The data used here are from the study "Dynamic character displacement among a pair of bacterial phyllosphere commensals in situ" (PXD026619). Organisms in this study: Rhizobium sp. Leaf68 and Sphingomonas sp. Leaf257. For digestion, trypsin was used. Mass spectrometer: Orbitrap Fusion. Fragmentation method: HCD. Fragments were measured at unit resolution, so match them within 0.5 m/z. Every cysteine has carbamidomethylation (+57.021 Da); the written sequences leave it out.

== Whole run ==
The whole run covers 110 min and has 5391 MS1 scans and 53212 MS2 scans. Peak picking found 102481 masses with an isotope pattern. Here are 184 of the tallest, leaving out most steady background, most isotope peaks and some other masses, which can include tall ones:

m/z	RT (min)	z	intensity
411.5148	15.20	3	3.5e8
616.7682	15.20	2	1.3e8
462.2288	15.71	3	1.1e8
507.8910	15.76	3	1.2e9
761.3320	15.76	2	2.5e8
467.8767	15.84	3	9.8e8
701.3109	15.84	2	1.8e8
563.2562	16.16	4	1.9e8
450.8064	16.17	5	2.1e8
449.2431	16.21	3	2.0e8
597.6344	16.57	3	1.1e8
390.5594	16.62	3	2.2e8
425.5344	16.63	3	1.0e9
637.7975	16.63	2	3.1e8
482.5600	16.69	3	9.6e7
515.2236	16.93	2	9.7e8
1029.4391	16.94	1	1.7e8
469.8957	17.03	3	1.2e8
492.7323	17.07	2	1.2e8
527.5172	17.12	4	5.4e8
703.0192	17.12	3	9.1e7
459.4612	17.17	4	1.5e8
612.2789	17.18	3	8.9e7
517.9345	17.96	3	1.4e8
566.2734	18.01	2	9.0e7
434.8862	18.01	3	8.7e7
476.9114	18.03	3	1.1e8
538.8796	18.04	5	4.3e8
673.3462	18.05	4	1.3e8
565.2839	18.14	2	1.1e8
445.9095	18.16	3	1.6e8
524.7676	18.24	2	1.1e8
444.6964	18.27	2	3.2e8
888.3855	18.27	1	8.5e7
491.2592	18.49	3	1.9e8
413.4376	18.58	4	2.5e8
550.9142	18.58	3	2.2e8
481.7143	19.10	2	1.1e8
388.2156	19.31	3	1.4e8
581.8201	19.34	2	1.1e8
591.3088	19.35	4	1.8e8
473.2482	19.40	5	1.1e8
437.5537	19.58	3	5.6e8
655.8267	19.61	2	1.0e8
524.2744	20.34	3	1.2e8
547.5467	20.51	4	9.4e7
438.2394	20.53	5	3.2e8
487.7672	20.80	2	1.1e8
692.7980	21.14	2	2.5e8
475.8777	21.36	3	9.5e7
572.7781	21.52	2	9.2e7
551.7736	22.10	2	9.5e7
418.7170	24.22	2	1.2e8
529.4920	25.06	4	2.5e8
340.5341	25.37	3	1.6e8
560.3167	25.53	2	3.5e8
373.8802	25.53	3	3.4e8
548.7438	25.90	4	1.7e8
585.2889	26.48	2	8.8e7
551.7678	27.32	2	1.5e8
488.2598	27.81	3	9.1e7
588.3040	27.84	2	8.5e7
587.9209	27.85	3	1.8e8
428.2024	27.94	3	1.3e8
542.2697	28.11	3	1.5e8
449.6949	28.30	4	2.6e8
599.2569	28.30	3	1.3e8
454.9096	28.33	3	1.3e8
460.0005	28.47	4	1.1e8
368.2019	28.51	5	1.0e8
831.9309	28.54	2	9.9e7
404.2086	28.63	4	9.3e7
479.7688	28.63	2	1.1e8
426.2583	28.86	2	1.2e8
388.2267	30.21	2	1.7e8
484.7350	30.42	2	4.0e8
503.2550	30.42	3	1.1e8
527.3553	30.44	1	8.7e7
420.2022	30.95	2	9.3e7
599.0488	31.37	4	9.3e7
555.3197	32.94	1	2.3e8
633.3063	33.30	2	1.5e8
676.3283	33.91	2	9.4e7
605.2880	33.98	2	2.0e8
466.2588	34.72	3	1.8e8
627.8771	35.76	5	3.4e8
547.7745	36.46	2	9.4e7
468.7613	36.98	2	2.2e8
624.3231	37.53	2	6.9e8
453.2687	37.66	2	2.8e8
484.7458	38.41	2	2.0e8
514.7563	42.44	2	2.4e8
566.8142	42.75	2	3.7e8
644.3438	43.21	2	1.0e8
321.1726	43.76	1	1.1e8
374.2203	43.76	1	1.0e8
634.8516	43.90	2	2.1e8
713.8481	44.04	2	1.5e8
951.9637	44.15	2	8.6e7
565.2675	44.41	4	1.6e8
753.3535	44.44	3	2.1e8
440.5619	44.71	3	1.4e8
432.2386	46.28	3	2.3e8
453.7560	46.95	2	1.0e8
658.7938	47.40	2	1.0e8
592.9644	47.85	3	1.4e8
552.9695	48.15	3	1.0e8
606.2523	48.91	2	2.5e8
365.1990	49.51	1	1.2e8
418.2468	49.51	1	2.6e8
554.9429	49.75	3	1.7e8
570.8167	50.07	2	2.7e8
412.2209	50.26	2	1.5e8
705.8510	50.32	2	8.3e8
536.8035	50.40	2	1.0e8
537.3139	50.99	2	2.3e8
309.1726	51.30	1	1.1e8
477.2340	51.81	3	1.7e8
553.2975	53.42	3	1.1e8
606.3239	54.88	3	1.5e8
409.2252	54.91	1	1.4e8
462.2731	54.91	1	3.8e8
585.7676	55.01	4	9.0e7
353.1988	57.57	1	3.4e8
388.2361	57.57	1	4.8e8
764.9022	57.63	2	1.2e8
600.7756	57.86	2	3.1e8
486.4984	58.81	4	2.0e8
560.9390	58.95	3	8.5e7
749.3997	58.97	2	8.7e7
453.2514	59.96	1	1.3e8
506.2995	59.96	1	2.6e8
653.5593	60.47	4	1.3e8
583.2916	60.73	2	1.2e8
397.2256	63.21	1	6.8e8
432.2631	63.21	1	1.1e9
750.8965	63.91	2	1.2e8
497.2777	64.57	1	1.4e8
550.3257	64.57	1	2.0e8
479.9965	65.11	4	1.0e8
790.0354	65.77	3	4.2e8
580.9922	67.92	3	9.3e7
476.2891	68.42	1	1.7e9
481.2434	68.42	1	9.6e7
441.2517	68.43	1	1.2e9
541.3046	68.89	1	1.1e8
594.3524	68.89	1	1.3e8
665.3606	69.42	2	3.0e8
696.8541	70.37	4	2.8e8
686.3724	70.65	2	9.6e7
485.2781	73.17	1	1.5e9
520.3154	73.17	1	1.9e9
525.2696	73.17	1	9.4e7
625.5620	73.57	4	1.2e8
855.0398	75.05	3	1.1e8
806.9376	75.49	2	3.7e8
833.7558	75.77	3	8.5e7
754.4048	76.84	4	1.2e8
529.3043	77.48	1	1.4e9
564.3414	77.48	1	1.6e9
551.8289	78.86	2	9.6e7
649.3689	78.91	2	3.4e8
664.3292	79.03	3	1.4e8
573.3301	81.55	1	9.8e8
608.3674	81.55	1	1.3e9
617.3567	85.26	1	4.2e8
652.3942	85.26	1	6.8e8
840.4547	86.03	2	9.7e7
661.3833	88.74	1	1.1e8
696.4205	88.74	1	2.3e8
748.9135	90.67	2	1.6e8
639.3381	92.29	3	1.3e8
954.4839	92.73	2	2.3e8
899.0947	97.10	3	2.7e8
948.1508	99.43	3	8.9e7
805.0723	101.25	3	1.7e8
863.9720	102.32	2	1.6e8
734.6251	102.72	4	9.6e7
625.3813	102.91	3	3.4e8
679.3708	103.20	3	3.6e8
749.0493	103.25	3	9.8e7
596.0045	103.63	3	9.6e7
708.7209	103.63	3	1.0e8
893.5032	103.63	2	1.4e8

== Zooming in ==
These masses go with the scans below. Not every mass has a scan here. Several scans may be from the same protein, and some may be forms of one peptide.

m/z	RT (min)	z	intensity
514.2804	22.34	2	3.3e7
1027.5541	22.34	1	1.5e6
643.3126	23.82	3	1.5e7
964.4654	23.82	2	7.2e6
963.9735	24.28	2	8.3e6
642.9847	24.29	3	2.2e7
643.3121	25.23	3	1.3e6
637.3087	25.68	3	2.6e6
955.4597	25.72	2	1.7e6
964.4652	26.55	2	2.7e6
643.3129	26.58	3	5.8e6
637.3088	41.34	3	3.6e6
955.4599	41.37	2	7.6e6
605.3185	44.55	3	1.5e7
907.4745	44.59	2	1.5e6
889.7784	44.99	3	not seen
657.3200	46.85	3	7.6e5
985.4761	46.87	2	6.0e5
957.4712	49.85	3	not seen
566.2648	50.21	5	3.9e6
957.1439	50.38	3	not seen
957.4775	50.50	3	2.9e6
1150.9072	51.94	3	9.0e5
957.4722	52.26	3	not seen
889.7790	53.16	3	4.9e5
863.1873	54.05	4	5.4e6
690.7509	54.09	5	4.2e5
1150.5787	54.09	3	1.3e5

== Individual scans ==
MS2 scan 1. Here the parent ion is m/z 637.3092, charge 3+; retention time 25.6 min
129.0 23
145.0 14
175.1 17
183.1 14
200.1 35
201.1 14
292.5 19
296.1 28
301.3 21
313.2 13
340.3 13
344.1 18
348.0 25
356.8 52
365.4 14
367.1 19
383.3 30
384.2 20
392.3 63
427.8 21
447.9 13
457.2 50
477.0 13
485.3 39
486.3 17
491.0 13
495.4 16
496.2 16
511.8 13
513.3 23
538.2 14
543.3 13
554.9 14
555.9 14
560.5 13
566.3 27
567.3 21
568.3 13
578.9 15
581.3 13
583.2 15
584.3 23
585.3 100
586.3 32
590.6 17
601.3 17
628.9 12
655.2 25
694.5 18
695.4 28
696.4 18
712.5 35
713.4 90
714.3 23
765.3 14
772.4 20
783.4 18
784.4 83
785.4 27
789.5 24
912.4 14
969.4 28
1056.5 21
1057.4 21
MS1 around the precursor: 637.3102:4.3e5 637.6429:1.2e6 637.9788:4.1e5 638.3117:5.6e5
Identified fragments:
175.1	y1
772.4	y15^2
183.1	b2
296.1	b3
367.1	b4
496.2	b5
695.4	b7
655.2	b14^2
584.3	y5-18
585.3	y5-17
712.5	y6-18
783.4	y7-18
784.4	y7-17
912.4	y8-17
586.3	y5-17 isotope
785.4	y7-17 isotope
Plausible peptides: {"(-17.03)-QALAEAQAASGQAQQNGQR": "high, 99%"}
Source protein: Lipoprotein (N4G62_18015, A0ABU5LVH3, Sphingomonas sanguinis)

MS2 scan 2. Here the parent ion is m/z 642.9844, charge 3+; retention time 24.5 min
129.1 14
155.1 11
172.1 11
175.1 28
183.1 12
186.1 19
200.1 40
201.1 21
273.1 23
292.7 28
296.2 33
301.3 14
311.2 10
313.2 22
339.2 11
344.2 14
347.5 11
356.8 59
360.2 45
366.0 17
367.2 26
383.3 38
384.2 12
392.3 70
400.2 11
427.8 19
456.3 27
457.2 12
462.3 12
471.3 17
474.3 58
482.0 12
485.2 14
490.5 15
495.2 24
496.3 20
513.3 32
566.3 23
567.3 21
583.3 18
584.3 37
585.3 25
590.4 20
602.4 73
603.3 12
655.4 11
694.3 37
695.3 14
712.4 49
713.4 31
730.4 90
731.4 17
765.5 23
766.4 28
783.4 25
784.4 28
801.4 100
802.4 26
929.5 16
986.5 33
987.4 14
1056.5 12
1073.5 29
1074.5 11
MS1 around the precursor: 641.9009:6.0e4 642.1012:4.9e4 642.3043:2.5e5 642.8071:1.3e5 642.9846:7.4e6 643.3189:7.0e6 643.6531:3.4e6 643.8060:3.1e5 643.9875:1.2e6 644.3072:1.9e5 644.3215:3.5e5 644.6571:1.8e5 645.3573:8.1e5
Relative to scan 1, this peptide measures about 17.03 Da heavier. Recurring here: that scan's y1. Moved by the same mass: that scan's b2 to 200.1, b3 to 313.2, b5 to 513.3, b7 to 712.4.
Identified fragments:
175.1	y1
360.2	y3
474.3	y4
602.4	y5
730.4	y6
801.4	y7
929.5	y8
986.5	y9
1073.5	y10
200.1	b2
313.2	b3
513.3	b5
584.3	b6
712.4	b7
783.4	b8
427.8	b9^2
471.3	b10^2
1056.5	y10-17
183.1	b2-17
296.2	b3-17
367.2	b4-17
495.2	b5-18
566.3	b6-18
694.3	b7-18
765.5	b8-18
766.4	b8-17
462.3	b10-18^2
590.4	b13-18^2
172.1	a2
784.4	b16^2 or y7-17
603.3	y5 isotope
731.4	y6 isotope
802.4	y7 isotope
987.4	y9 isotope
1074.5	y10 isotope
Plausible peptides: {"QALAEAQAASGQAQQNGQR": "high, 99%"}
Source protein: Lipoprotein (N4G62_18015, A0ABU5LVH3, Sphingomonas sanguinis)

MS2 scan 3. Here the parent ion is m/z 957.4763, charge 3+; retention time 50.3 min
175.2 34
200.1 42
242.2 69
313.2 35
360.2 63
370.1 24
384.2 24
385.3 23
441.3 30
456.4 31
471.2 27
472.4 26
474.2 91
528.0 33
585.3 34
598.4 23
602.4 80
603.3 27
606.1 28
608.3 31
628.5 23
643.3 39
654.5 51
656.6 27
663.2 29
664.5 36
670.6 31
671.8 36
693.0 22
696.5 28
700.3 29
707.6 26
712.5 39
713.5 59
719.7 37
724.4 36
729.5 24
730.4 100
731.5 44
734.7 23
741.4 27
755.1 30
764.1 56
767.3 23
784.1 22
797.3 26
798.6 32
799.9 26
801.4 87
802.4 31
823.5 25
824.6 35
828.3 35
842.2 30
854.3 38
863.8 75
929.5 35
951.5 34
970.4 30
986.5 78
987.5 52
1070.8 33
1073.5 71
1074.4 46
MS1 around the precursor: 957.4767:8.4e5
Identified fragments:
175.2	y1
360.2	y3
474.2	y4
602.4	y5
730.4	y6
801.4	y7
929.5	y8
986.5	y9
1073.5	y10
242.2	b2
370.1	b3
471.2	b4
643.3	b6
628.5	b12^2
764.1	b15^2
828.3	b16^2
863.8	b17^2
1070.8	b22^2
797.3	b8-18
951.5	parent-18^3
603.3	y5 isotope
731.5	y6 isotope
802.4	y7 isotope
987.5	y9 isotope
1074.4	y10 isotope
Plausible peptides: {"LQQTDGTAKQALAEAQAASGQAQQNGQR selected as M+1": "fairly high, 95%"}
Source protein: Lipoprotein (N4G62_18015, A0ABU5LVH3, Sphingomonas sanguinis)

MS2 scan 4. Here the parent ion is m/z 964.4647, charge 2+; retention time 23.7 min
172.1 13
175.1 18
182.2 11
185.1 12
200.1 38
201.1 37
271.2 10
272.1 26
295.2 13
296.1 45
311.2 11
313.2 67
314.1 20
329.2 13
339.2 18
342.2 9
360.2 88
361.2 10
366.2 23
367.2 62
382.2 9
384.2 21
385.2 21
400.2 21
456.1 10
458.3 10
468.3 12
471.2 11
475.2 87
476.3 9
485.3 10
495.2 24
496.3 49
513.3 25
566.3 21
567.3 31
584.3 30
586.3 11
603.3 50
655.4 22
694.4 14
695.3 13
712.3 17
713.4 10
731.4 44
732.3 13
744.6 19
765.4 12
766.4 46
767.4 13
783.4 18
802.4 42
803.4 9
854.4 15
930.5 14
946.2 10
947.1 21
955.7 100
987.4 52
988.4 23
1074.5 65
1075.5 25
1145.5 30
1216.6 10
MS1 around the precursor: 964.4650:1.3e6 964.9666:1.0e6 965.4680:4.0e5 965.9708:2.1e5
Against scan 2, this peptide measures about 0.98 Da heavier. Shared peaks include scan 2's b2, b3, b5, b6, b7, b8, y1 and y3.
Identified fragments:
175.1	y1
360.2	y3
475.2	y4
603.3	y5
731.4	y6
802.4	y7
930.5	y8
987.4	y9
1074.5	y10
1145.5	y11
1216.6	y12
200.1	b2
313.2	b3
384.2	b4
513.3	b5
584.3	b6
712.3	b7
783.4	b8
854.4	b9
342.2	y3-18
586.3	y5-17
182.2	b2-18
295.2	b3-18
296.1	b3-17
366.2	b4-18
367.2	b4-17
495.2	b5-18
496.3	b5-17
566.3	b6-18
567.3	b6-17
694.4	b7-18
765.4	b8-18
766.4	b8-17
172.1	a2
485.3	a5
955.7	parent-18^2
361.2	y3 isotope
476.3	y4 isotope
713.4	b7 isotope
732.3	y6 isotope
767.4	b8-17 isotope
803.4	y7 isotope
988.4	y9 isotope
1075.5	y10 isotope
Plausible peptides: {"QALAEAQAASGQAQQN(+0.98)GQR": "high, 98%"}
Source protein: Lipoprotein (N4G62_18015, A0ABU5LVH3, Sphingomonas sanguinis)

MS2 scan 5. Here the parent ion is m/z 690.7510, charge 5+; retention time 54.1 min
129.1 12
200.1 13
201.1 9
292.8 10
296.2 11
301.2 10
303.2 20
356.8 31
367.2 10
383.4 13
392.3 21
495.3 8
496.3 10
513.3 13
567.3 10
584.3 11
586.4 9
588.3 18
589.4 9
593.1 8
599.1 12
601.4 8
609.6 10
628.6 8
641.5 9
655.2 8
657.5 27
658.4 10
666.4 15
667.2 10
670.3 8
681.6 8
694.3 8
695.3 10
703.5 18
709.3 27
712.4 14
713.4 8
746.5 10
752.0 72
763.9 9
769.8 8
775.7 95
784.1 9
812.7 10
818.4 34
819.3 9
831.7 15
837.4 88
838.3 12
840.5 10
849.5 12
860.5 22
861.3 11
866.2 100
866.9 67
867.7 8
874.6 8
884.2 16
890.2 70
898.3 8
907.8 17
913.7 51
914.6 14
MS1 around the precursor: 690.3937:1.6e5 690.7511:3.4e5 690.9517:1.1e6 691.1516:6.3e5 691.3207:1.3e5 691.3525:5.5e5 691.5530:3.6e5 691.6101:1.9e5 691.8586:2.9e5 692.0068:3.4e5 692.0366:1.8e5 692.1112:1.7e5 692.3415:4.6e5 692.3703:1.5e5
Compared with scan 2, this peptide measures about 1522.79 Da heavier. Shared peaks include that scan's b2, b5, b6 and b7.
Identified fragments:
303.2	y2
588.3	y5
657.5	y12^2
849.5	y15^2
913.7	y16^2
752.0	y20^3
818.4	y22^3
866.2	y24^3
890.2	y25^3
200.1	b2
513.3	b5
584.3	b6
712.4	b7
356.8	b7^2
296.2	b3-17
495.3	b5-18
496.3	b5-17
567.3	b6-17
694.3	b7-18
695.3	b7-17
775.7	y21^3 or b16-18^2
837.4	y23^3 or b9-17
589.4	y5 isotope
713.4	b7 isotope
Plausible peptides: {"QALAEAQAASGQAQQNGQRLDQLGGRVDGVEQR": "high, 99%"}
Source protein: Lipoprotein (N4G62_18015, A0ABU5LVH3, Sphingomonas sanguinis)

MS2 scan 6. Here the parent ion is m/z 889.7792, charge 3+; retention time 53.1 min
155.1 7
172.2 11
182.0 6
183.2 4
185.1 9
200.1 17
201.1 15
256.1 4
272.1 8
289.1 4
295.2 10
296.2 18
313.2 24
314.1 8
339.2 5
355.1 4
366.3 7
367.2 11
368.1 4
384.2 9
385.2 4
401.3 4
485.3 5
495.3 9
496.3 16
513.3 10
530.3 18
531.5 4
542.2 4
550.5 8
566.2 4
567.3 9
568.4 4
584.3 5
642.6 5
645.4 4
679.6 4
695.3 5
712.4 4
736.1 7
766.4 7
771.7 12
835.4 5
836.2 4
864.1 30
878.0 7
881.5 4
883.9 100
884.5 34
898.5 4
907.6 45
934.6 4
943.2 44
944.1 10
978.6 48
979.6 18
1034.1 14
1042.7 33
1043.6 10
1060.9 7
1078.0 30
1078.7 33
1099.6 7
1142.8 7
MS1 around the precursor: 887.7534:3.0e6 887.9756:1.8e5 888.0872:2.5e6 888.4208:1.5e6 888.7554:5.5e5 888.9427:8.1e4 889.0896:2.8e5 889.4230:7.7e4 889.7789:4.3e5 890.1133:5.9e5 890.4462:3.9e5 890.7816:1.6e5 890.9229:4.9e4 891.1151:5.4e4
Relative to scan 4, this peptide measures about 739.40 Da heavier. The peaks in common include that scan's b2, b3, b4, b5, b6 and b7. Shifted by that mass: that scan's y3 to 1099.6 (y10 here).
Identified fragments:
289.1	y3
530.3	y5
645.4	y6
1099.6	y10
550.5	y10^2
736.1	y13^2
771.7	y14^2
835.4	y15^2
864.1	y16^2
907.6	y17^2
943.2	y18^2
978.6	y19^2
1078.0	y21^2
1142.8	y22^2
200.1	b2
313.2	b3
384.2	b4
513.3	b5
584.3	b6
712.4	b7
272.1	y3-17
898.5	y17-18^2
182.0	b2-18
295.2	b3-18
296.2	b3-17
367.2	b4-17
495.3	b5-18
496.3	b5-17
566.2	b6-18
567.3	b6-17
766.4	b8-17
172.2	a2
1042.7	y20^2 or y9
883.9	parent-18^3
531.5	y5 isotope
568.4	b6-17 isotope
Plausible peptides: {"QALAEAQAASGQAQQN(+0.98)GQRLDQLGGR": "fairly high, 85%", "QALAEAQAASGQAQQNGQ(+0.98)RLDQLGGR": "very low, 5%"}
Source protein: Lipoprotein (N4G62_18015, A0ABU5LVH3, Sphingomonas sanguinis)

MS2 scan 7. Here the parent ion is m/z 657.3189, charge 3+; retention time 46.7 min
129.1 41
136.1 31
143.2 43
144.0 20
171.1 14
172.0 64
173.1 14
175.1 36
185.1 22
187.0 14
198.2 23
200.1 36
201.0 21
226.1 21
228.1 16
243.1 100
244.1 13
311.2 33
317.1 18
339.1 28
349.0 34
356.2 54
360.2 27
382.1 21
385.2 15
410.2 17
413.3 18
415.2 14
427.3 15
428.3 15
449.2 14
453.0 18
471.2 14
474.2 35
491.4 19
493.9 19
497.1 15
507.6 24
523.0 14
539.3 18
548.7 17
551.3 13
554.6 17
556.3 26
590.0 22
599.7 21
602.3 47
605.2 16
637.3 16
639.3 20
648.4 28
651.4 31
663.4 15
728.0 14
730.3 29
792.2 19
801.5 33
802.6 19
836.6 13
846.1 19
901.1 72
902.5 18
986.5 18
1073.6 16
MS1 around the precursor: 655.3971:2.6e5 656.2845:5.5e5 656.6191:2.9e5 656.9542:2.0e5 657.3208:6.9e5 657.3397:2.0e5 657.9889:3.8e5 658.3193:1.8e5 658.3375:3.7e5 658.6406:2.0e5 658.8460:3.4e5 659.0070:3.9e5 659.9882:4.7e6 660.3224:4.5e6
Compared with scan 2, this peptide measures about 43.00 Da heavier. The peaks in common include that scan's y1, y3, y4, y5, y6, y7, y9 and y10. Shifted by that mass, divided by the ion's charge: that scan's b2 to 243.1, b3 to 356.2, b5 to 556.3, b9^2 to 449.2.
Identified fragments:
175.1	y1
360.2	y3
474.2	y4
602.3	y5
730.3	y6
801.5	y7
986.5	y9
493.9	y9^2
1073.6	y10
172.0	b1
243.1	b2
356.2	b3
427.3	b4
556.3	b5
449.2	b9^2
226.1	b2-17
410.2	b4-17
651.4	parent-18^3
802.6	y7 isotope
Plausible peptides: {"(+43.01)-QALAEAQAASGQAQQNGQR": "fairly high, 90%"}
Source protein: Lipoprotein (N4G62_18015, A0ABU5LVH3, Sphingomonas sanguinis)

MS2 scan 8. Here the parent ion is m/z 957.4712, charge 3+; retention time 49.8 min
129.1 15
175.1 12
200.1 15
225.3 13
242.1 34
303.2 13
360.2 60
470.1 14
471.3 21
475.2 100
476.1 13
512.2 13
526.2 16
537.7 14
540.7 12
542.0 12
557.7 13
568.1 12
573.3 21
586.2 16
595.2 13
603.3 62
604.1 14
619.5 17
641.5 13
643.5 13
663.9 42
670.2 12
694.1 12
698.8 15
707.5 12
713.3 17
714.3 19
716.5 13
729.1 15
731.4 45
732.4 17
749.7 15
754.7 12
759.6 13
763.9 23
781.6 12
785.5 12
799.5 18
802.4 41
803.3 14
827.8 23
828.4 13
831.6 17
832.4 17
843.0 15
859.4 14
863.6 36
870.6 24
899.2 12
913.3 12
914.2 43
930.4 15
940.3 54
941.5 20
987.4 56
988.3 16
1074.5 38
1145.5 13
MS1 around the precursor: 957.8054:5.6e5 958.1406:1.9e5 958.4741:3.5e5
Compared with scan 4, this peptide measures about 942.48 Da heavier. Shared peaks include scan 4's y4, y5, y6, y7, y8, y9, y10 and y11.
Identified fragments:
175.1	y1
303.2	y2
360.2	y3
475.2	y4
603.3	y5
731.4	y6
802.4	y7
930.4	y8
987.4	y9
1074.5	y10
537.7	y10^2
1145.5	y11
573.3	y11^2
242.1	b2
471.3	b4
663.9	b13^2
863.6	b17^2
899.2	b18^2
714.3	y6-17
586.2	b5 or y5-17
763.9	b15^2 or y15-18^2
476.1	y4 isotope
604.1	y5 isotope
732.4	y6 isotope
803.3	y7 isotope
988.3	y9 isotope
Plausible peptides: {"LQQTDGTAKQALAEAQAASGQAQQN(+0.98)GQR": "high, 98%"}
Source protein: Lipoprotein (N4G62_18015, A0ABU5LVH3, Sphingomonas sanguinis)

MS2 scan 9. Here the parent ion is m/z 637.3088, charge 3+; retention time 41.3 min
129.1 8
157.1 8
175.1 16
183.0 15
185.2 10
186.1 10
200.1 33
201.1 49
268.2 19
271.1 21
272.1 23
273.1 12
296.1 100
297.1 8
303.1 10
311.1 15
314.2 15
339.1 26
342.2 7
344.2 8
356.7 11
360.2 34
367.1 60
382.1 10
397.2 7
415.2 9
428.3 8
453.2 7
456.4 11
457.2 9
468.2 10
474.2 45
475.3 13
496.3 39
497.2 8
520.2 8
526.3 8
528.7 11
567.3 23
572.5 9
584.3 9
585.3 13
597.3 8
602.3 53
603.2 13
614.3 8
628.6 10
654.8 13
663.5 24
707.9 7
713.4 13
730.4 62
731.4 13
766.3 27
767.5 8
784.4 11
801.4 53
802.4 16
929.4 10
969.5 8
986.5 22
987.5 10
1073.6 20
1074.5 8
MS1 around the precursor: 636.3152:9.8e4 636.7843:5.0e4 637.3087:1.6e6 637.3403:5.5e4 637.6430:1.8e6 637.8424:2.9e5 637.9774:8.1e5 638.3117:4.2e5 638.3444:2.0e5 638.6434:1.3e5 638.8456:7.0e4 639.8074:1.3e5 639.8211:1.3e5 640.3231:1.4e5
The same precursor as scan 1, but 16 min later. The peaks in common include that scan's b2, b3, b4, b5, b14^2 and y1.
Identified fragments:
175.1	y1
303.1	y2
360.2	y3
474.2	y4
602.3	y5
730.4	y6
801.4	y7
929.4	y8
986.5	y9
1073.6	y10
707.9	y14^2
183.0	b2
296.1	b3
367.1	b4
496.3	b5
567.3	b6
766.3	b8
654.8	b14^2
157.1	y1-18
342.2	y3-18
584.3	y5-18
585.3	y5-17
784.4	y7-17
969.5	y9-17
663.5	y13-18^2
268.2	a3
475.3	y4 isotope
497.2	b5 isotope
603.2	y5 isotope
731.4	y6 isotope
767.5	b8 isotope
802.4	y7 isotope
987.5	y9 isotope
1074.5	y10 isotope
Plausible peptides: {"(-17.03)-QALAEAQAASGQAQQNGQR": "high, 99%"}
Source protein: Lipoprotein (N4G62_18015, A0ABU5LVH3, Sphingomonas sanguinis)

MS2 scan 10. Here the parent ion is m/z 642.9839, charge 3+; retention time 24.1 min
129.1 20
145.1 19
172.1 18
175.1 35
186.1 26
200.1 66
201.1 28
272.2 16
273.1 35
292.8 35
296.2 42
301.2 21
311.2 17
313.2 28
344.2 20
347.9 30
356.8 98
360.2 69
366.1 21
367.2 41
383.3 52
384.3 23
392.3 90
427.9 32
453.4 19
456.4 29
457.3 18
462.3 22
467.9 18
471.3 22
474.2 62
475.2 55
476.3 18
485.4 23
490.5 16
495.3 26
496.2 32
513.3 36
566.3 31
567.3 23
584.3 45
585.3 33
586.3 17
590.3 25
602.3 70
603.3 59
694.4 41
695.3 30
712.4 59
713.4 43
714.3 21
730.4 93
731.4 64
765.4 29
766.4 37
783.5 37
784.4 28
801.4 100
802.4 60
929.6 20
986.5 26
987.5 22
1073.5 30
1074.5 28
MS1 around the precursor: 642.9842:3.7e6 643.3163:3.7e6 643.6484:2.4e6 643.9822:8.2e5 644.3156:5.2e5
The same precursor as scan 2 and at about the same time. Shared peaks include scan 2's y3, y4, y5, y6, y7, y8, y9 and y10.
Identified fragments:
175.1	y1
360.2	y3
474.2	y4
602.3	y5
730.4	y6
801.4	y7
929.6	y8
986.5	y9
1073.5	y10
200.1	b2
313.2	b3
513.3	b5
584.3	b6
712.4	b7
783.5	b8
427.9	b9^2
471.3	b10^2
296.2	b3-17
367.2	b4-17
495.3	b5-18
496.2	b5-17
566.3	b6-18
694.4	b7-18
765.4	b8-18
766.4	b8-17
462.3	b10-18^2
590.3	b13-18^2
172.1	a2
802.4	y7 isotope
Plausible peptides: {"QALAEAQAASGQAQQNGQR": "high, 99%"}
Source protein: Lipoprotein (N4G62_18015, A0ABU5LVH3, Sphingomonas sanguinis)

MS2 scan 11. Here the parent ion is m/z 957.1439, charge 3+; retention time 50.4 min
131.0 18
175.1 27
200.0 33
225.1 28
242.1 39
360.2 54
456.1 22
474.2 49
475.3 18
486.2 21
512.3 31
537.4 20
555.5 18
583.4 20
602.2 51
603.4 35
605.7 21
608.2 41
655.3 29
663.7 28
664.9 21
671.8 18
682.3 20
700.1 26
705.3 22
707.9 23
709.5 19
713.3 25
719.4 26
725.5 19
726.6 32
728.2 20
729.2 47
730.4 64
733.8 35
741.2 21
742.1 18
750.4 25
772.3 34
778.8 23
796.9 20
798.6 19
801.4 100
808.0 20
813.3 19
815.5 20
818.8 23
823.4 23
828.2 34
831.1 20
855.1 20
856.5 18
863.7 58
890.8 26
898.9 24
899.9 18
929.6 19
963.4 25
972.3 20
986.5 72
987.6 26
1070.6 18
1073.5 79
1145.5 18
Against scan 8, the neutral mass is about 0.98 Da lighter. The peaks in common include that scan's b2, b17^2, b18^2, y1, y3 and y10^2.
Identified fragments:
175.1	y1
360.2	y3
474.2	y4
602.2	y5
730.4	y6
801.4	y7
929.6	y8
986.5	y9
1073.5	y10
537.4	y10^2
608.2	y12^2
707.9	y14^2
772.3	y15^2
808.0	y16^2
709.5	y21^3
242.1	b2
815.5	b8
828.2	b16^2
863.7	b17^2
898.9	b18^2
1070.6	b22^2
713.3	y6-17
225.1	b2-17
719.4	b14-18^2
475.3	y4 isotope
987.6	y9 isotope
Plausible peptides: {"LQQTDGTAKQALAEAQAASGQAQQNGQR": "high, 99%"}
Source protein: Lipoprotein (N4G62_18015, A0ABU5LVH3, Sphingomonas sanguinis)

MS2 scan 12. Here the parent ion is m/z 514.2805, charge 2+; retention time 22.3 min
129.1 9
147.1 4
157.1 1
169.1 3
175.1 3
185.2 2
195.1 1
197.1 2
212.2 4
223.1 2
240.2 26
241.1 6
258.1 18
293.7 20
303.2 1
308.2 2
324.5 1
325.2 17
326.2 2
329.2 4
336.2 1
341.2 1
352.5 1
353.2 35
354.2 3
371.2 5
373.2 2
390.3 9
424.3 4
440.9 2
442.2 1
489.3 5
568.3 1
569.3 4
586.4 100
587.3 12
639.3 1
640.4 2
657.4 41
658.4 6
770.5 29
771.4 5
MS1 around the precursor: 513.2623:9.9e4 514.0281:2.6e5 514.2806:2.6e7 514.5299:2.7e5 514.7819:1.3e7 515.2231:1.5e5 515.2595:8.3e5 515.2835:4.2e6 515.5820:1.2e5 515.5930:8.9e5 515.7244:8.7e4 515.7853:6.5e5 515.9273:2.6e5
Identified fragments:
175.1	y1
303.2	y2
390.3	y3
489.3	y4
586.4	y5
293.7	y5^2
657.4	y6
329.2	y6^2
770.5	y7
258.1	b2
371.2	b3
442.2	b4
569.3	y5-17
440.9	y8-18^2
240.2	b2-18
353.2	b3-18
424.3	b4-18
587.3	y5 isotope
658.4	y6 isotope
771.4	y7 isotope
Plausible peptides: {"EQIAPVSQR": "high, 99%"}
Source protein: Lipoprotein (N4G62_18015, A0ABU5LVH3, Sphingomonas sanguinis)

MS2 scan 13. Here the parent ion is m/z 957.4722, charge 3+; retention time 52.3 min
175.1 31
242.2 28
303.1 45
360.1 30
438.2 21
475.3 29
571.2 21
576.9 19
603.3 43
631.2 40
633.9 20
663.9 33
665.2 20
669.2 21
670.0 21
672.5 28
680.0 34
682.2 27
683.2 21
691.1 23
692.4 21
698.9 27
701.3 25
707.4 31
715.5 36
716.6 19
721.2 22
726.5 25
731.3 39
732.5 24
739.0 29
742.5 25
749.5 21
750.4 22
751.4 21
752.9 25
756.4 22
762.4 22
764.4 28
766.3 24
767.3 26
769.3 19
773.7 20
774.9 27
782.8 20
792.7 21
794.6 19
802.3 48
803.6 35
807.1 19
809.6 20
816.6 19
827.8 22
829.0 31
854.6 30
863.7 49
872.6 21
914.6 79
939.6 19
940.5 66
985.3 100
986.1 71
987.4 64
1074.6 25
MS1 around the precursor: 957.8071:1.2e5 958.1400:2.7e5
Same precursor as scan 8, but 2 min later. Recurring here: scan 8's y2, y3, y4, y5, y6, y7, y9 and y10.
Identified fragments:
175.1	y1
303.1	y2
360.1	y3
475.3	y4
603.3	y5
731.3	y6
802.3	y7
987.4	y9
1074.6	y10
242.2	b2
663.9	b13^2
863.7	b17^2
854.6	b17-18^2
732.5	y6 isotope
Plausible peptides: {"LQQTDGTAKQALAEAQAASGQAQQN(+0.98)GQR": "fairly high, 95%"}
Source protein: Lipoprotein (N4G62_18015, A0ABU5LVH3, Sphingomonas sanguinis)

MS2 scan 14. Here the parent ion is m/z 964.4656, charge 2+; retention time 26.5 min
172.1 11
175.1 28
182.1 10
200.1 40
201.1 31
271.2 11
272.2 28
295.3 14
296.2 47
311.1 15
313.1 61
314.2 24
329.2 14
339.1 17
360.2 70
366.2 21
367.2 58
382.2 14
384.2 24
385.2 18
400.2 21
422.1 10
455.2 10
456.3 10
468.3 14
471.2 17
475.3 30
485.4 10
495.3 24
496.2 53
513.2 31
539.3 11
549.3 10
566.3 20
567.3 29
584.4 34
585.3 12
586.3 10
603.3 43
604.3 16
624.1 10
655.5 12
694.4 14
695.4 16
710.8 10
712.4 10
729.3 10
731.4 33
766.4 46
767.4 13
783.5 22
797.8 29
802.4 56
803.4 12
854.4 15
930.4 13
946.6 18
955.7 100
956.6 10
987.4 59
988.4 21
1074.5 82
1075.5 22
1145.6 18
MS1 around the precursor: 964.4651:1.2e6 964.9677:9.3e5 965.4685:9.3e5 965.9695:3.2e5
The same precursor as scan 4, but 3 min later. Recurring here: that scan's y4, y5, y6, y7, y8, y9, y10 and y11.
Identified fragments:
175.1	y1
360.2	y3
475.3	y4
603.3	y5
731.4	y6
802.4	y7
930.4	y8
987.4	y9
1074.5	y10
1145.6	y11
200.1	b2
313.1	b3
384.2	b4
513.2	b5
584.4	b6
712.4	b7
783.5	b8
854.4	b9
182.1	b2-18
295.3	b3-18
296.2	b3-17
366.2	b4-18
367.2	b4-17
495.3	b5-18
496.2	b5-17
566.3	b6-18
567.3	b6-17
694.4	b7-18
695.4	b7-17
766.4	b8-17
172.1	a2
485.4	a5
955.7	parent-18^2
604.3	y5 isotope
767.4	b8-17 isotope
803.4	y7 isotope
988.4	y9 isotope
1075.5	y10 isotope
Plausible peptides: {"QALAEAQAASGQAQQN(+0.98)GQR": "high, 98%"}
Source protein: Lipoprotein (N4G62_18015, A0ABU5LVH3, Sphingomonas sanguinis)

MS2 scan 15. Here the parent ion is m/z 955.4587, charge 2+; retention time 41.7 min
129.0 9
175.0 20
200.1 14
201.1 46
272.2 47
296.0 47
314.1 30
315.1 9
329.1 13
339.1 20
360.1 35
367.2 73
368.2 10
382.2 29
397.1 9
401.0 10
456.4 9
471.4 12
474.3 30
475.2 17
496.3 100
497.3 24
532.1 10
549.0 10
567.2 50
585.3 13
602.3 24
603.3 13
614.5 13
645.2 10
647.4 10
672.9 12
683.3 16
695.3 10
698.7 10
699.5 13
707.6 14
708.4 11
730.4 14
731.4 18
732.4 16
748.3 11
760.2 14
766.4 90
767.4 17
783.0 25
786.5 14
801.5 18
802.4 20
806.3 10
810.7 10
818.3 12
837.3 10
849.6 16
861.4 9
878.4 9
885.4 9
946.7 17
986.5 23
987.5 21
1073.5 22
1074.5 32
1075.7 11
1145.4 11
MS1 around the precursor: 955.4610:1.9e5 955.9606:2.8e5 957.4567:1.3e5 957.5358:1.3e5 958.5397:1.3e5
Same neutral mass as scan 9, at another charge and at about the same time. Recurring here: that scan's y1, y3, y4, y5, y6, y7, y9 and y10.
Identified fragments:
175.0	y1
360.1	y3
474.3	y4
602.3	y5
730.4	y6
801.5	y7
986.5	y9
1073.5	y10
296.0	b3
367.2	b4
496.3	b5
567.2	b6
695.3	b7
766.4	b8
837.3	b9
585.3	y5-17
748.3	b8-18
339.1	a4
946.7	parent-18^2
368.2	b4 isotope
497.3	b5 isotope
603.3	y5 isotope
767.4	b8 isotope
Plausible peptides: {"(-17.03)-QALAEAQAASGQAQQNGQR": "high, 99%"}
Source protein: Lipoprotein (N4G62_18015, A0ABU5LVH3, Sphingomonas sanguinis)

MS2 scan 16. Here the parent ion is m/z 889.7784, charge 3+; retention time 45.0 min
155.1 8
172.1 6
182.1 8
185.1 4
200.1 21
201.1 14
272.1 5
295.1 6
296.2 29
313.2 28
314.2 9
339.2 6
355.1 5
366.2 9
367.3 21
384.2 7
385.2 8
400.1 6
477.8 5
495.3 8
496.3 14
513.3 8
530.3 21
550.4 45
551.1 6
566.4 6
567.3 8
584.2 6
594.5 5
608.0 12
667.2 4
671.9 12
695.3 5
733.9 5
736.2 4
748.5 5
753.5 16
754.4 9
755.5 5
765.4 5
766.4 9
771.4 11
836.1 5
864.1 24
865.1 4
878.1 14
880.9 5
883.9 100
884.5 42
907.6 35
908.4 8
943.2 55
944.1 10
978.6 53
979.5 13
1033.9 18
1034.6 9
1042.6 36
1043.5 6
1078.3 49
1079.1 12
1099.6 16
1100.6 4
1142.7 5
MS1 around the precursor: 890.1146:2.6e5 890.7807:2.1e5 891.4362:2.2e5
Same precursor as scan 6, but 8 min earlier. The peaks in common include scan 6's y13^2, y14^2, y16^2, y17^2, y18^2, y19^2, y21^2 and y22^2.
Identified fragments:
530.3	y5
1042.6	y9
1099.6	y10
550.4	y10^2
608.0	y11^2
671.9	y12^2
736.2	y13^2
771.4	y14^2
864.1	y16^2
907.6	y17^2
943.2	y18^2
978.6	y19^2
1078.3	y21^2
1142.7	y22^2
200.1	b2
313.2	b3
384.2	b4
513.3	b5
584.2	b6
272.1	y3-17
385.2	y4-17
182.1	b2-18
296.2	b3-17
366.2	b4-18
367.3	b4-17
495.3	b5-18
496.3	b5-17
566.4	b6-18
567.3	b6-17
765.4	b8-18
766.4	b8-17
172.1	a2
883.9	parent-18^3
1043.5	y9 isotope
1100.6	y10 isotope
Plausible peptides: {"QALAEAQAASGQAQQN(+0.98)GQRLDQLGGR": "fairly high, 90%", "QALAEAQAASGQAQQNGQ(+0.98)RLDQLGGR": "very low, 5%"}
Source protein: Lipoprotein (N4G62_18015, A0ABU5LVH3, Sphingomonas sanguinis)

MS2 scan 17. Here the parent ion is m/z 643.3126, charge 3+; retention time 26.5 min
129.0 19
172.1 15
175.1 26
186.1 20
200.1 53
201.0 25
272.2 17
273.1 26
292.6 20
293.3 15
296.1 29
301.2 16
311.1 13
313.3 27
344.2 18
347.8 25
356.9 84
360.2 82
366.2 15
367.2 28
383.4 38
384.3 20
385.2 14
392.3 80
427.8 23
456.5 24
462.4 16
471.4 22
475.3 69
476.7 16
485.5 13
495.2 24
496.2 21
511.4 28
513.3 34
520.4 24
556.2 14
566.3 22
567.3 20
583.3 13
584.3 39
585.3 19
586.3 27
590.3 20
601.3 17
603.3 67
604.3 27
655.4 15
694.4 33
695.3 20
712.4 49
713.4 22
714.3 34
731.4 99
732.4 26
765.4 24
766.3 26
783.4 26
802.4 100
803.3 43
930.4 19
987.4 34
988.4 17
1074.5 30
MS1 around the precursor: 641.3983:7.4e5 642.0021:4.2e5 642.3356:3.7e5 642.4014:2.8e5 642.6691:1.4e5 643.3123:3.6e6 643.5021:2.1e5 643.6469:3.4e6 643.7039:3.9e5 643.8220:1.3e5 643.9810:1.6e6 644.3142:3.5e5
The same neutral mass as scan 14, in a different charge state and at about the same time. Recurring here: scan 14's y3, y4, y5, y6, y7, y8, y9 and y10.
Identified fragments:
175.1	y1
360.2	y3
475.3	y4
603.3	y5
731.4	y6
802.4	y7
930.4	y8
987.4	y9
1074.5	y10
200.1	b2
313.3	b3
513.3	b5
584.3	b6
712.4	b7
356.9	b7^2
783.4	b8
427.8	b9^2
471.4	b10^2
586.3	y5-17
714.3	y6-17
367.2	b4-17
495.2	b5-18
566.3	b6-18
694.4	b7-18
765.4	b8-18
462.4	b10-18^2
590.3	b13-18^2
172.1	a2
366.2	y6^2 or b4-18
604.3	y5 isotope
732.4	y6 isotope
803.3	y7 isotope
988.4	y9 isotope
Plausible peptides: {"QALAEAQAASGQAQQN(+0.98)GQR": "high, 98%"}
Source protein: Lipoprotein (N4G62_18015, A0ABU5LVH3, Sphingomonas sanguinis)

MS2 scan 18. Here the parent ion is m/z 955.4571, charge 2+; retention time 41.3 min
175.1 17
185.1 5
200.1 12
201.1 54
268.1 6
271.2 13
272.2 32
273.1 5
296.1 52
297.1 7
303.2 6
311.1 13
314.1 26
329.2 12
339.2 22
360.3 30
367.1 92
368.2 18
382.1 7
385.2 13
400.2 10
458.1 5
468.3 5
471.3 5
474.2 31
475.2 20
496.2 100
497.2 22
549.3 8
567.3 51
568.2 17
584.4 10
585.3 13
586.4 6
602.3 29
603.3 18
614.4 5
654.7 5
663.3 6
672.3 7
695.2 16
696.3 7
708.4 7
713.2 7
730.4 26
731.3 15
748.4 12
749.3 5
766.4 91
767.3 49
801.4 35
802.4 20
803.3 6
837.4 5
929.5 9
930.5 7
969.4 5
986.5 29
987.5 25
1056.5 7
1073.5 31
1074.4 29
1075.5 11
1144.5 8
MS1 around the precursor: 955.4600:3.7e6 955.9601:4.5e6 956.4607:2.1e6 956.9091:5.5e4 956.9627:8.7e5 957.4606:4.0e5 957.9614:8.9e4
Same precursor as scan 15 and at about the same time. Recurring here: that scan's y1, y3, y4, y5, y6, y7, y9 and y10.
Identified fragments:
175.1	y1
303.2	y2
360.3	y3
474.2	y4
602.3	y5
730.4	y6
801.4	y7
929.5	y8
986.5	y9
1073.5	y10
1144.5	y11
672.3	y13^2
296.1	b3
367.1	b4
496.2	b5
567.3	b6
695.2	b7
766.4	b8
837.4	b9
584.4	y5-18
585.3	y5-17
969.4	y9-17
1056.5	y10-17
663.3	y13-18^2
549.3	b6-18
748.4	b8-18
268.1	a3
339.2	a4
468.3	a5
368.2	b4 isotope
497.2	b5 isotope
568.2	b6 isotope
586.4	y5-17 isotope
696.3	b7 isotope
731.3	y6 isotope
767.3	b8 isotope
802.4	y7 isotope
Plausible peptides: {"(-17.03)-QALAEAQAASGQAQQNGQR": "high, 99%"}
Source protein: Lipoprotein (N4G62_18015, A0ABU5LVH3, Sphingomonas sanguinis)

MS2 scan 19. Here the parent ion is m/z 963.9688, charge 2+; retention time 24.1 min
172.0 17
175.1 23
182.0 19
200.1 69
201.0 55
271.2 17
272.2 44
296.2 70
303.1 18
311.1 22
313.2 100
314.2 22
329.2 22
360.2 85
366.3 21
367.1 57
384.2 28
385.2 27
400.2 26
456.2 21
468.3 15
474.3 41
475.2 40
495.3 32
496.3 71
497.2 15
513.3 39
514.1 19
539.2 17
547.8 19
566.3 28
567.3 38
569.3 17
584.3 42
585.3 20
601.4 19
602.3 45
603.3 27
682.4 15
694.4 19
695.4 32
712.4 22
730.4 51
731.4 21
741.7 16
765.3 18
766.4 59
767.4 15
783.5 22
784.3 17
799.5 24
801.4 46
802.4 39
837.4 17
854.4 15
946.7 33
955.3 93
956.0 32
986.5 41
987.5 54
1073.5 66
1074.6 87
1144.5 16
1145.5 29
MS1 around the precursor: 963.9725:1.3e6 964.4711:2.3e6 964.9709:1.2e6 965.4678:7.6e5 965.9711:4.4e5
Same neutral mass as scan 10, in a different charge state and at about the same time. The peaks in common include scan 10's y1, y3, y4, y5, y6, y7, y9 and y10.
Identified fragments:
175.1	y1
303.1	y2
360.2	y3
474.3	y4
602.3	y5
730.4	y6
801.4	y7
986.5	y9
1073.5	y10
1144.5	y11
200.1	b2
313.2	b3
384.2	b4
513.3	b5
584.3	b6
712.4	b7
783.5	b8
854.4	b9
456.2	y4-18
182.0	b2-18
296.2	b3-17
366.3	b4-18
495.3	b5-18
496.3	b5-17
566.3	b6-18
567.3	b6-17
694.4	b7-18
695.4	b7-17
765.3	b8-18
766.4	b8-17
837.4	b9-17
172.0	a2
955.3	parent-18^2
497.2	b5-17 isotope
731.4	y6 isotope
767.4	b8-17 isotope
Plausible peptides: {"QALAEAQAASGQAQQNGQR": "high, 99%"}
Source protein: Lipoprotein (N4G62_18015, A0ABU5LVH3, Sphingomonas sanguinis)

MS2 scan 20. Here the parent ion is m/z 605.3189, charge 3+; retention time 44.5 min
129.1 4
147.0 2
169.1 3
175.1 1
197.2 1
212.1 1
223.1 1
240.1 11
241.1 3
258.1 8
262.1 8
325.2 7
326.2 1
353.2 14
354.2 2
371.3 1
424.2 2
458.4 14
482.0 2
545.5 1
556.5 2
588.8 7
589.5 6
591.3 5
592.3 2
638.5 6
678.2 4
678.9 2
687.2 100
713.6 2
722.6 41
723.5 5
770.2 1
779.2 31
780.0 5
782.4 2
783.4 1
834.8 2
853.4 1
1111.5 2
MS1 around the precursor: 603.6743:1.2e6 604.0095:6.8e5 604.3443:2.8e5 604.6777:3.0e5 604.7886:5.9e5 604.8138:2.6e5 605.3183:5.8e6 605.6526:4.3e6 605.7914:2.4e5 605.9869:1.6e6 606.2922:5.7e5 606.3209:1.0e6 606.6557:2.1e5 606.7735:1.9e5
Against scan 12, this peptide measures about 786.39 Da heavier. The peaks in common include scan 12's b2. Moved by the same mass, divided by the ion's charge: that scan's y5^2 to 687.2 (y12^2 here), y6^2 to 722.6 (y13^2 here).
Identified fragments:
262.1	y2
591.3	y5
588.8	y10^2
687.2	y12^2
458.4	y12^3
722.6	y13^2
779.2	y14^2
258.1	b2
853.4	b8
240.1	b2-18
353.2	b3-18
424.2	b4-18
592.3	y5 isotope
Plausible peptides: {"EQIAPVSQRVDSLESR": "high, 99%"}
Source protein: Lipoprotein (N4G62_18015, A0ABU5LVH3, Sphingomonas sanguinis)

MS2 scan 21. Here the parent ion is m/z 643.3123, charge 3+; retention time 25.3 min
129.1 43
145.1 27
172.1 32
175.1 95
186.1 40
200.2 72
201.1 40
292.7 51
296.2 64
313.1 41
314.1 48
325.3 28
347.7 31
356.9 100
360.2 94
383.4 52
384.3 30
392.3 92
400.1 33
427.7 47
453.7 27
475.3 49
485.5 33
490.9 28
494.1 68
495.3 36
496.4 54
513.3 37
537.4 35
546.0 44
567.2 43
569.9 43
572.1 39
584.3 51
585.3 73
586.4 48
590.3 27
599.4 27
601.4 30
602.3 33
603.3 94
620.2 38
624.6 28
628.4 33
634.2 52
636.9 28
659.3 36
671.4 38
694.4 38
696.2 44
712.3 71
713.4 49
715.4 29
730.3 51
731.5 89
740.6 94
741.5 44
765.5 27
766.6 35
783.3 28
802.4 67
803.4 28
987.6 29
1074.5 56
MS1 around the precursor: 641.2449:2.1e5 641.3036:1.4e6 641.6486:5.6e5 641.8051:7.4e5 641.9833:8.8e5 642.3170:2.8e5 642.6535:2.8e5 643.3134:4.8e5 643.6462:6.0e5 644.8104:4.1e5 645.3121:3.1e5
The same neutral mass as scan 4, at another charge, but 2 min later. The peaks in common include that scan's y1, y3, y4, y5, y6, y7, y9 and y10.
Identified fragments:
175.1	y1
360.2	y3
475.3	y4
603.3	y5
731.5	y6
802.4	y7
987.6	y9
494.1	y9^2
1074.5	y10
200.2	b2
313.1	b3
513.3	b5
584.3	b6
712.3	b7
783.3	b8
427.7	b9^2
599.4	b13^2
585.3	y5-18
694.4	b7-18
765.5	b8-18
490.9	b11-18^2
590.3	b13-18^2
172.1	a2
803.4	y7 isotope
Plausible peptides: {"QALAEAQAASGQAQQN(+0.98)GQR": "high, 98%"}
Source protein: Lipoprotein (N4G62_18015, A0ABU5LVH3, Sphingomonas sanguinis)

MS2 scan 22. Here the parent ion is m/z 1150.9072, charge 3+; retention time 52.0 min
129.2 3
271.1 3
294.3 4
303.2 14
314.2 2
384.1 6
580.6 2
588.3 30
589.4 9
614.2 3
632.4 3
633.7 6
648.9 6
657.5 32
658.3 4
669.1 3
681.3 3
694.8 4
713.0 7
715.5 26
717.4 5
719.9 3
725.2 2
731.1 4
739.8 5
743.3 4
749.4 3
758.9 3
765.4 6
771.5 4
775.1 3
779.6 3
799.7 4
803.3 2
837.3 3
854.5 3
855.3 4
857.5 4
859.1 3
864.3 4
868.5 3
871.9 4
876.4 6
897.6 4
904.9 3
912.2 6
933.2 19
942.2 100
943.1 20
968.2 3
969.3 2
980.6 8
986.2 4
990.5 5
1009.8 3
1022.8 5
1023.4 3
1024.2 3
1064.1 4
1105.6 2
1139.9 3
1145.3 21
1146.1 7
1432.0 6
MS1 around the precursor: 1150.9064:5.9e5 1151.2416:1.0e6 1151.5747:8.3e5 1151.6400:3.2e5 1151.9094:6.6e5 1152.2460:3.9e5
Against scan 5, this peptide measures about 0.98 Da heavier. Shared peaks include scan 5's y2, y5 and y12^2.
Identified fragments:
303.2	y2
588.3	y5
657.5	y12^2
771.5	y14^2
942.2	y17^2
384.1	b4
854.5	b9
933.2	y17-18^2
765.4	b8-18
1145.3	parent-18^3
589.4	y5 isotope
Plausible peptides: {"QALAEAQAASGQAQQN(+0.98)GQRLDQLGGRVDGVEQR": "low, 55%"}
Source protein: Lipoprotein (N4G62_18015, A0ABU5LVH3, Sphingomonas sanguinis), if the peptide is right

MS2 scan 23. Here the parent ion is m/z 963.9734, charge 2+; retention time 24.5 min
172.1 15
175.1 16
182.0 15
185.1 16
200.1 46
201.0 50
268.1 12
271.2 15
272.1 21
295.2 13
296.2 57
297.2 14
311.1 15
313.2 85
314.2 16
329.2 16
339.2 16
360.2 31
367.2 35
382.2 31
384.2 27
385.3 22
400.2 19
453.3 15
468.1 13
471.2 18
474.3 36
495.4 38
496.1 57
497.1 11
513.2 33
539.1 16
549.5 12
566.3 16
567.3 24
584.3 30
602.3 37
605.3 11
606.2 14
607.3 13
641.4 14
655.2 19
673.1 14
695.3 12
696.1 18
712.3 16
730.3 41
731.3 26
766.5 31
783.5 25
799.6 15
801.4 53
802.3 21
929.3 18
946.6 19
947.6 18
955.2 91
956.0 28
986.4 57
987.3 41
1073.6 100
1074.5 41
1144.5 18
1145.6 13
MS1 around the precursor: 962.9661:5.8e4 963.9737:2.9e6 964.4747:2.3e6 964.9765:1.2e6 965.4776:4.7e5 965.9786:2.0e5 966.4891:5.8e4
The same neutral mass as scan 2, at another charge and at about the same time. Recurring here: scan 2's y1, y3, y4, y5, y6, y7, y9 and y10.
Identified fragments:
175.1	y1
360.2	y3
474.3	y4
602.3	y5
730.3	y6
801.4	y7
986.4	y9
1073.6	y10
1144.5	y11
200.1	b2
313.2	b3
384.2	b4
513.2	b5
584.3	b6
712.3	b7
783.5	b8
182.0	b2-18
295.2	b3-18
296.2	b3-17
367.2	b4-17
496.1	b5-17
566.3	b6-18
567.3	b6-17
695.3	b7-17
172.1	a2
955.2	parent-18^2
497.1	b5-17 isotope
802.3	y7 isotope
987.3	y9 isotope
1074.5	y10 isotope
1145.6	y11 isotope
Plausible peptides: {"QALAEAQAASGQAQQNGQR": "high, 99%"}
Source protein: Lipoprotein (N4G62_18015, A0ABU5LVH3, Sphingomonas sanguinis)

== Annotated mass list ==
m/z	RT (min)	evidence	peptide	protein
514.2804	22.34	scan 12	EQIAPVSQR	Lipoprotein (A0ABU5LVH3)
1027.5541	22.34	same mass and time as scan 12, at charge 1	EQIAPVSQR	Lipoprotein (A0ABU5LVH3)
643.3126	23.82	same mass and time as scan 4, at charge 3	QALAEAQAASGQAQQN(+0.98)GQR	Lipoprotein (A0ABU5LVH3)
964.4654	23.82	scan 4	QALAEAQAASGQAQQN(+0.98)GQR	Lipoprotein (A0ABU5LVH3)
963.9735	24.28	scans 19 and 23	QALAEAQAASGQAQQNGQR	Lipoprotein (A0ABU5LVH3)
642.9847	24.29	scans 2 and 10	QALAEAQAASGQAQQNGQR	Lipoprotein (A0ABU5LVH3)
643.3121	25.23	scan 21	QALAEAQAASGQAQQN(+0.98)GQR	Lipoprotein (A0ABU5LVH3)
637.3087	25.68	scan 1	(-17.03)-QALAEAQAASGQAQQNGQR	Lipoprotein (A0ABU5LVH3)
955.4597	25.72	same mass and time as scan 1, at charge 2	(-17.03)-QALAEAQAASGQAQQNGQR	Lipoprotein (A0ABU5LVH3)
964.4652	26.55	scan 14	QALAEAQAASGQAQQN(+0.98)GQR	Lipoprotein (A0ABU5LVH3)
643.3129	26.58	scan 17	QALAEAQAASGQAQQN(+0.98)GQR	Lipoprotein (A0ABU5LVH3)
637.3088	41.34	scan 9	(-17.03)-QALAEAQAASGQAQQNGQR	Lipoprotein (A0ABU5LVH3)
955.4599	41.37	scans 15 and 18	(-17.03)-QALAEAQAASGQAQQNGQR	Lipoprotein (A0ABU5LVH3)
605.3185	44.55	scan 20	EQIAPVSQRVDSLESR	Lipoprotein (A0ABU5LVH3)
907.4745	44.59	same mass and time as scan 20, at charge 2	EQIAPVSQRVDSLESR	Lipoprotein (A0ABU5LVH3)
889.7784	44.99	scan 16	QALAEAQAASGQAQQN(+0.98)GQRLDQLGGR (site uncertain)	Lipoprotein (A0ABU5LVH3)
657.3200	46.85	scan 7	(+43.01)-QALAEAQAASGQAQQNGQR	Lipoprotein (A0ABU5LVH3)
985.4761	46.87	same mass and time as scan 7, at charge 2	(+43.01)-QALAEAQAASGQAQQNGQR	Lipoprotein (A0ABU5LVH3)
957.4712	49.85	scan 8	LQQTDGTAKQALAEAQAASGQAQQN(+0.98)GQR	Lipoprotein (A0ABU5LVH3)
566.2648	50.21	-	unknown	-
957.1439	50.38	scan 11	LQQTDGTAKQALAEAQAASGQAQQNGQR	Lipoprotein (A0ABU5LVH3)
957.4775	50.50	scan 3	LQQTDGTAKQALAEAQAASGQAQQNGQR selected as M+1	Lipoprotein (A0ABU5LVH3)
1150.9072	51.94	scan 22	QALAEAQAASGQAQQN(+0.98)GQRLDQLGGRVDGVEQR (uncertain)	Lipoprotein (A0ABU5LVH3), if the peptide is right
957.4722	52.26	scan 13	LQQTDGTAKQALAEAQAASGQAQQN(+0.98)GQR	Lipoprotein (A0ABU5LVH3)
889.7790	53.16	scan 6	QALAEAQAASGQAQQN(+0.98)GQRLDQLGGR (site uncertain)	Lipoprotein (A0ABU5LVH3)
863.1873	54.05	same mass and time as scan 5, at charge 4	QALAEAQAASGQAQQNGQRLDQLGGRVDGVEQR	Lipoprotein (A0ABU5LVH3)
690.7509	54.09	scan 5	QALAEAQAASGQAQQNGQRLDQLGGRVDGVEQR	Lipoprotein (A0ABU5LVH3)
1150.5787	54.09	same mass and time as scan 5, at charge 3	QALAEAQAASGQAQQNGQRLDQLGGRVDGVEQR	Lipoprotein (A0ABU5LVH3)

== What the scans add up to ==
- Scans 1, 2, 3, 4, 5, 6, 7, 8, 9, 10, 11, 12, 13, 14, 15, 16, 17, 18, 19, 20, 21 and 23: 6 peptides of Lipoprotein (N4G62_18015, A0ABU5LVH3, Sphingomonas sanguinis). These scans cover residues 32-89 of its 103 residues. Scan 22 may belong here too.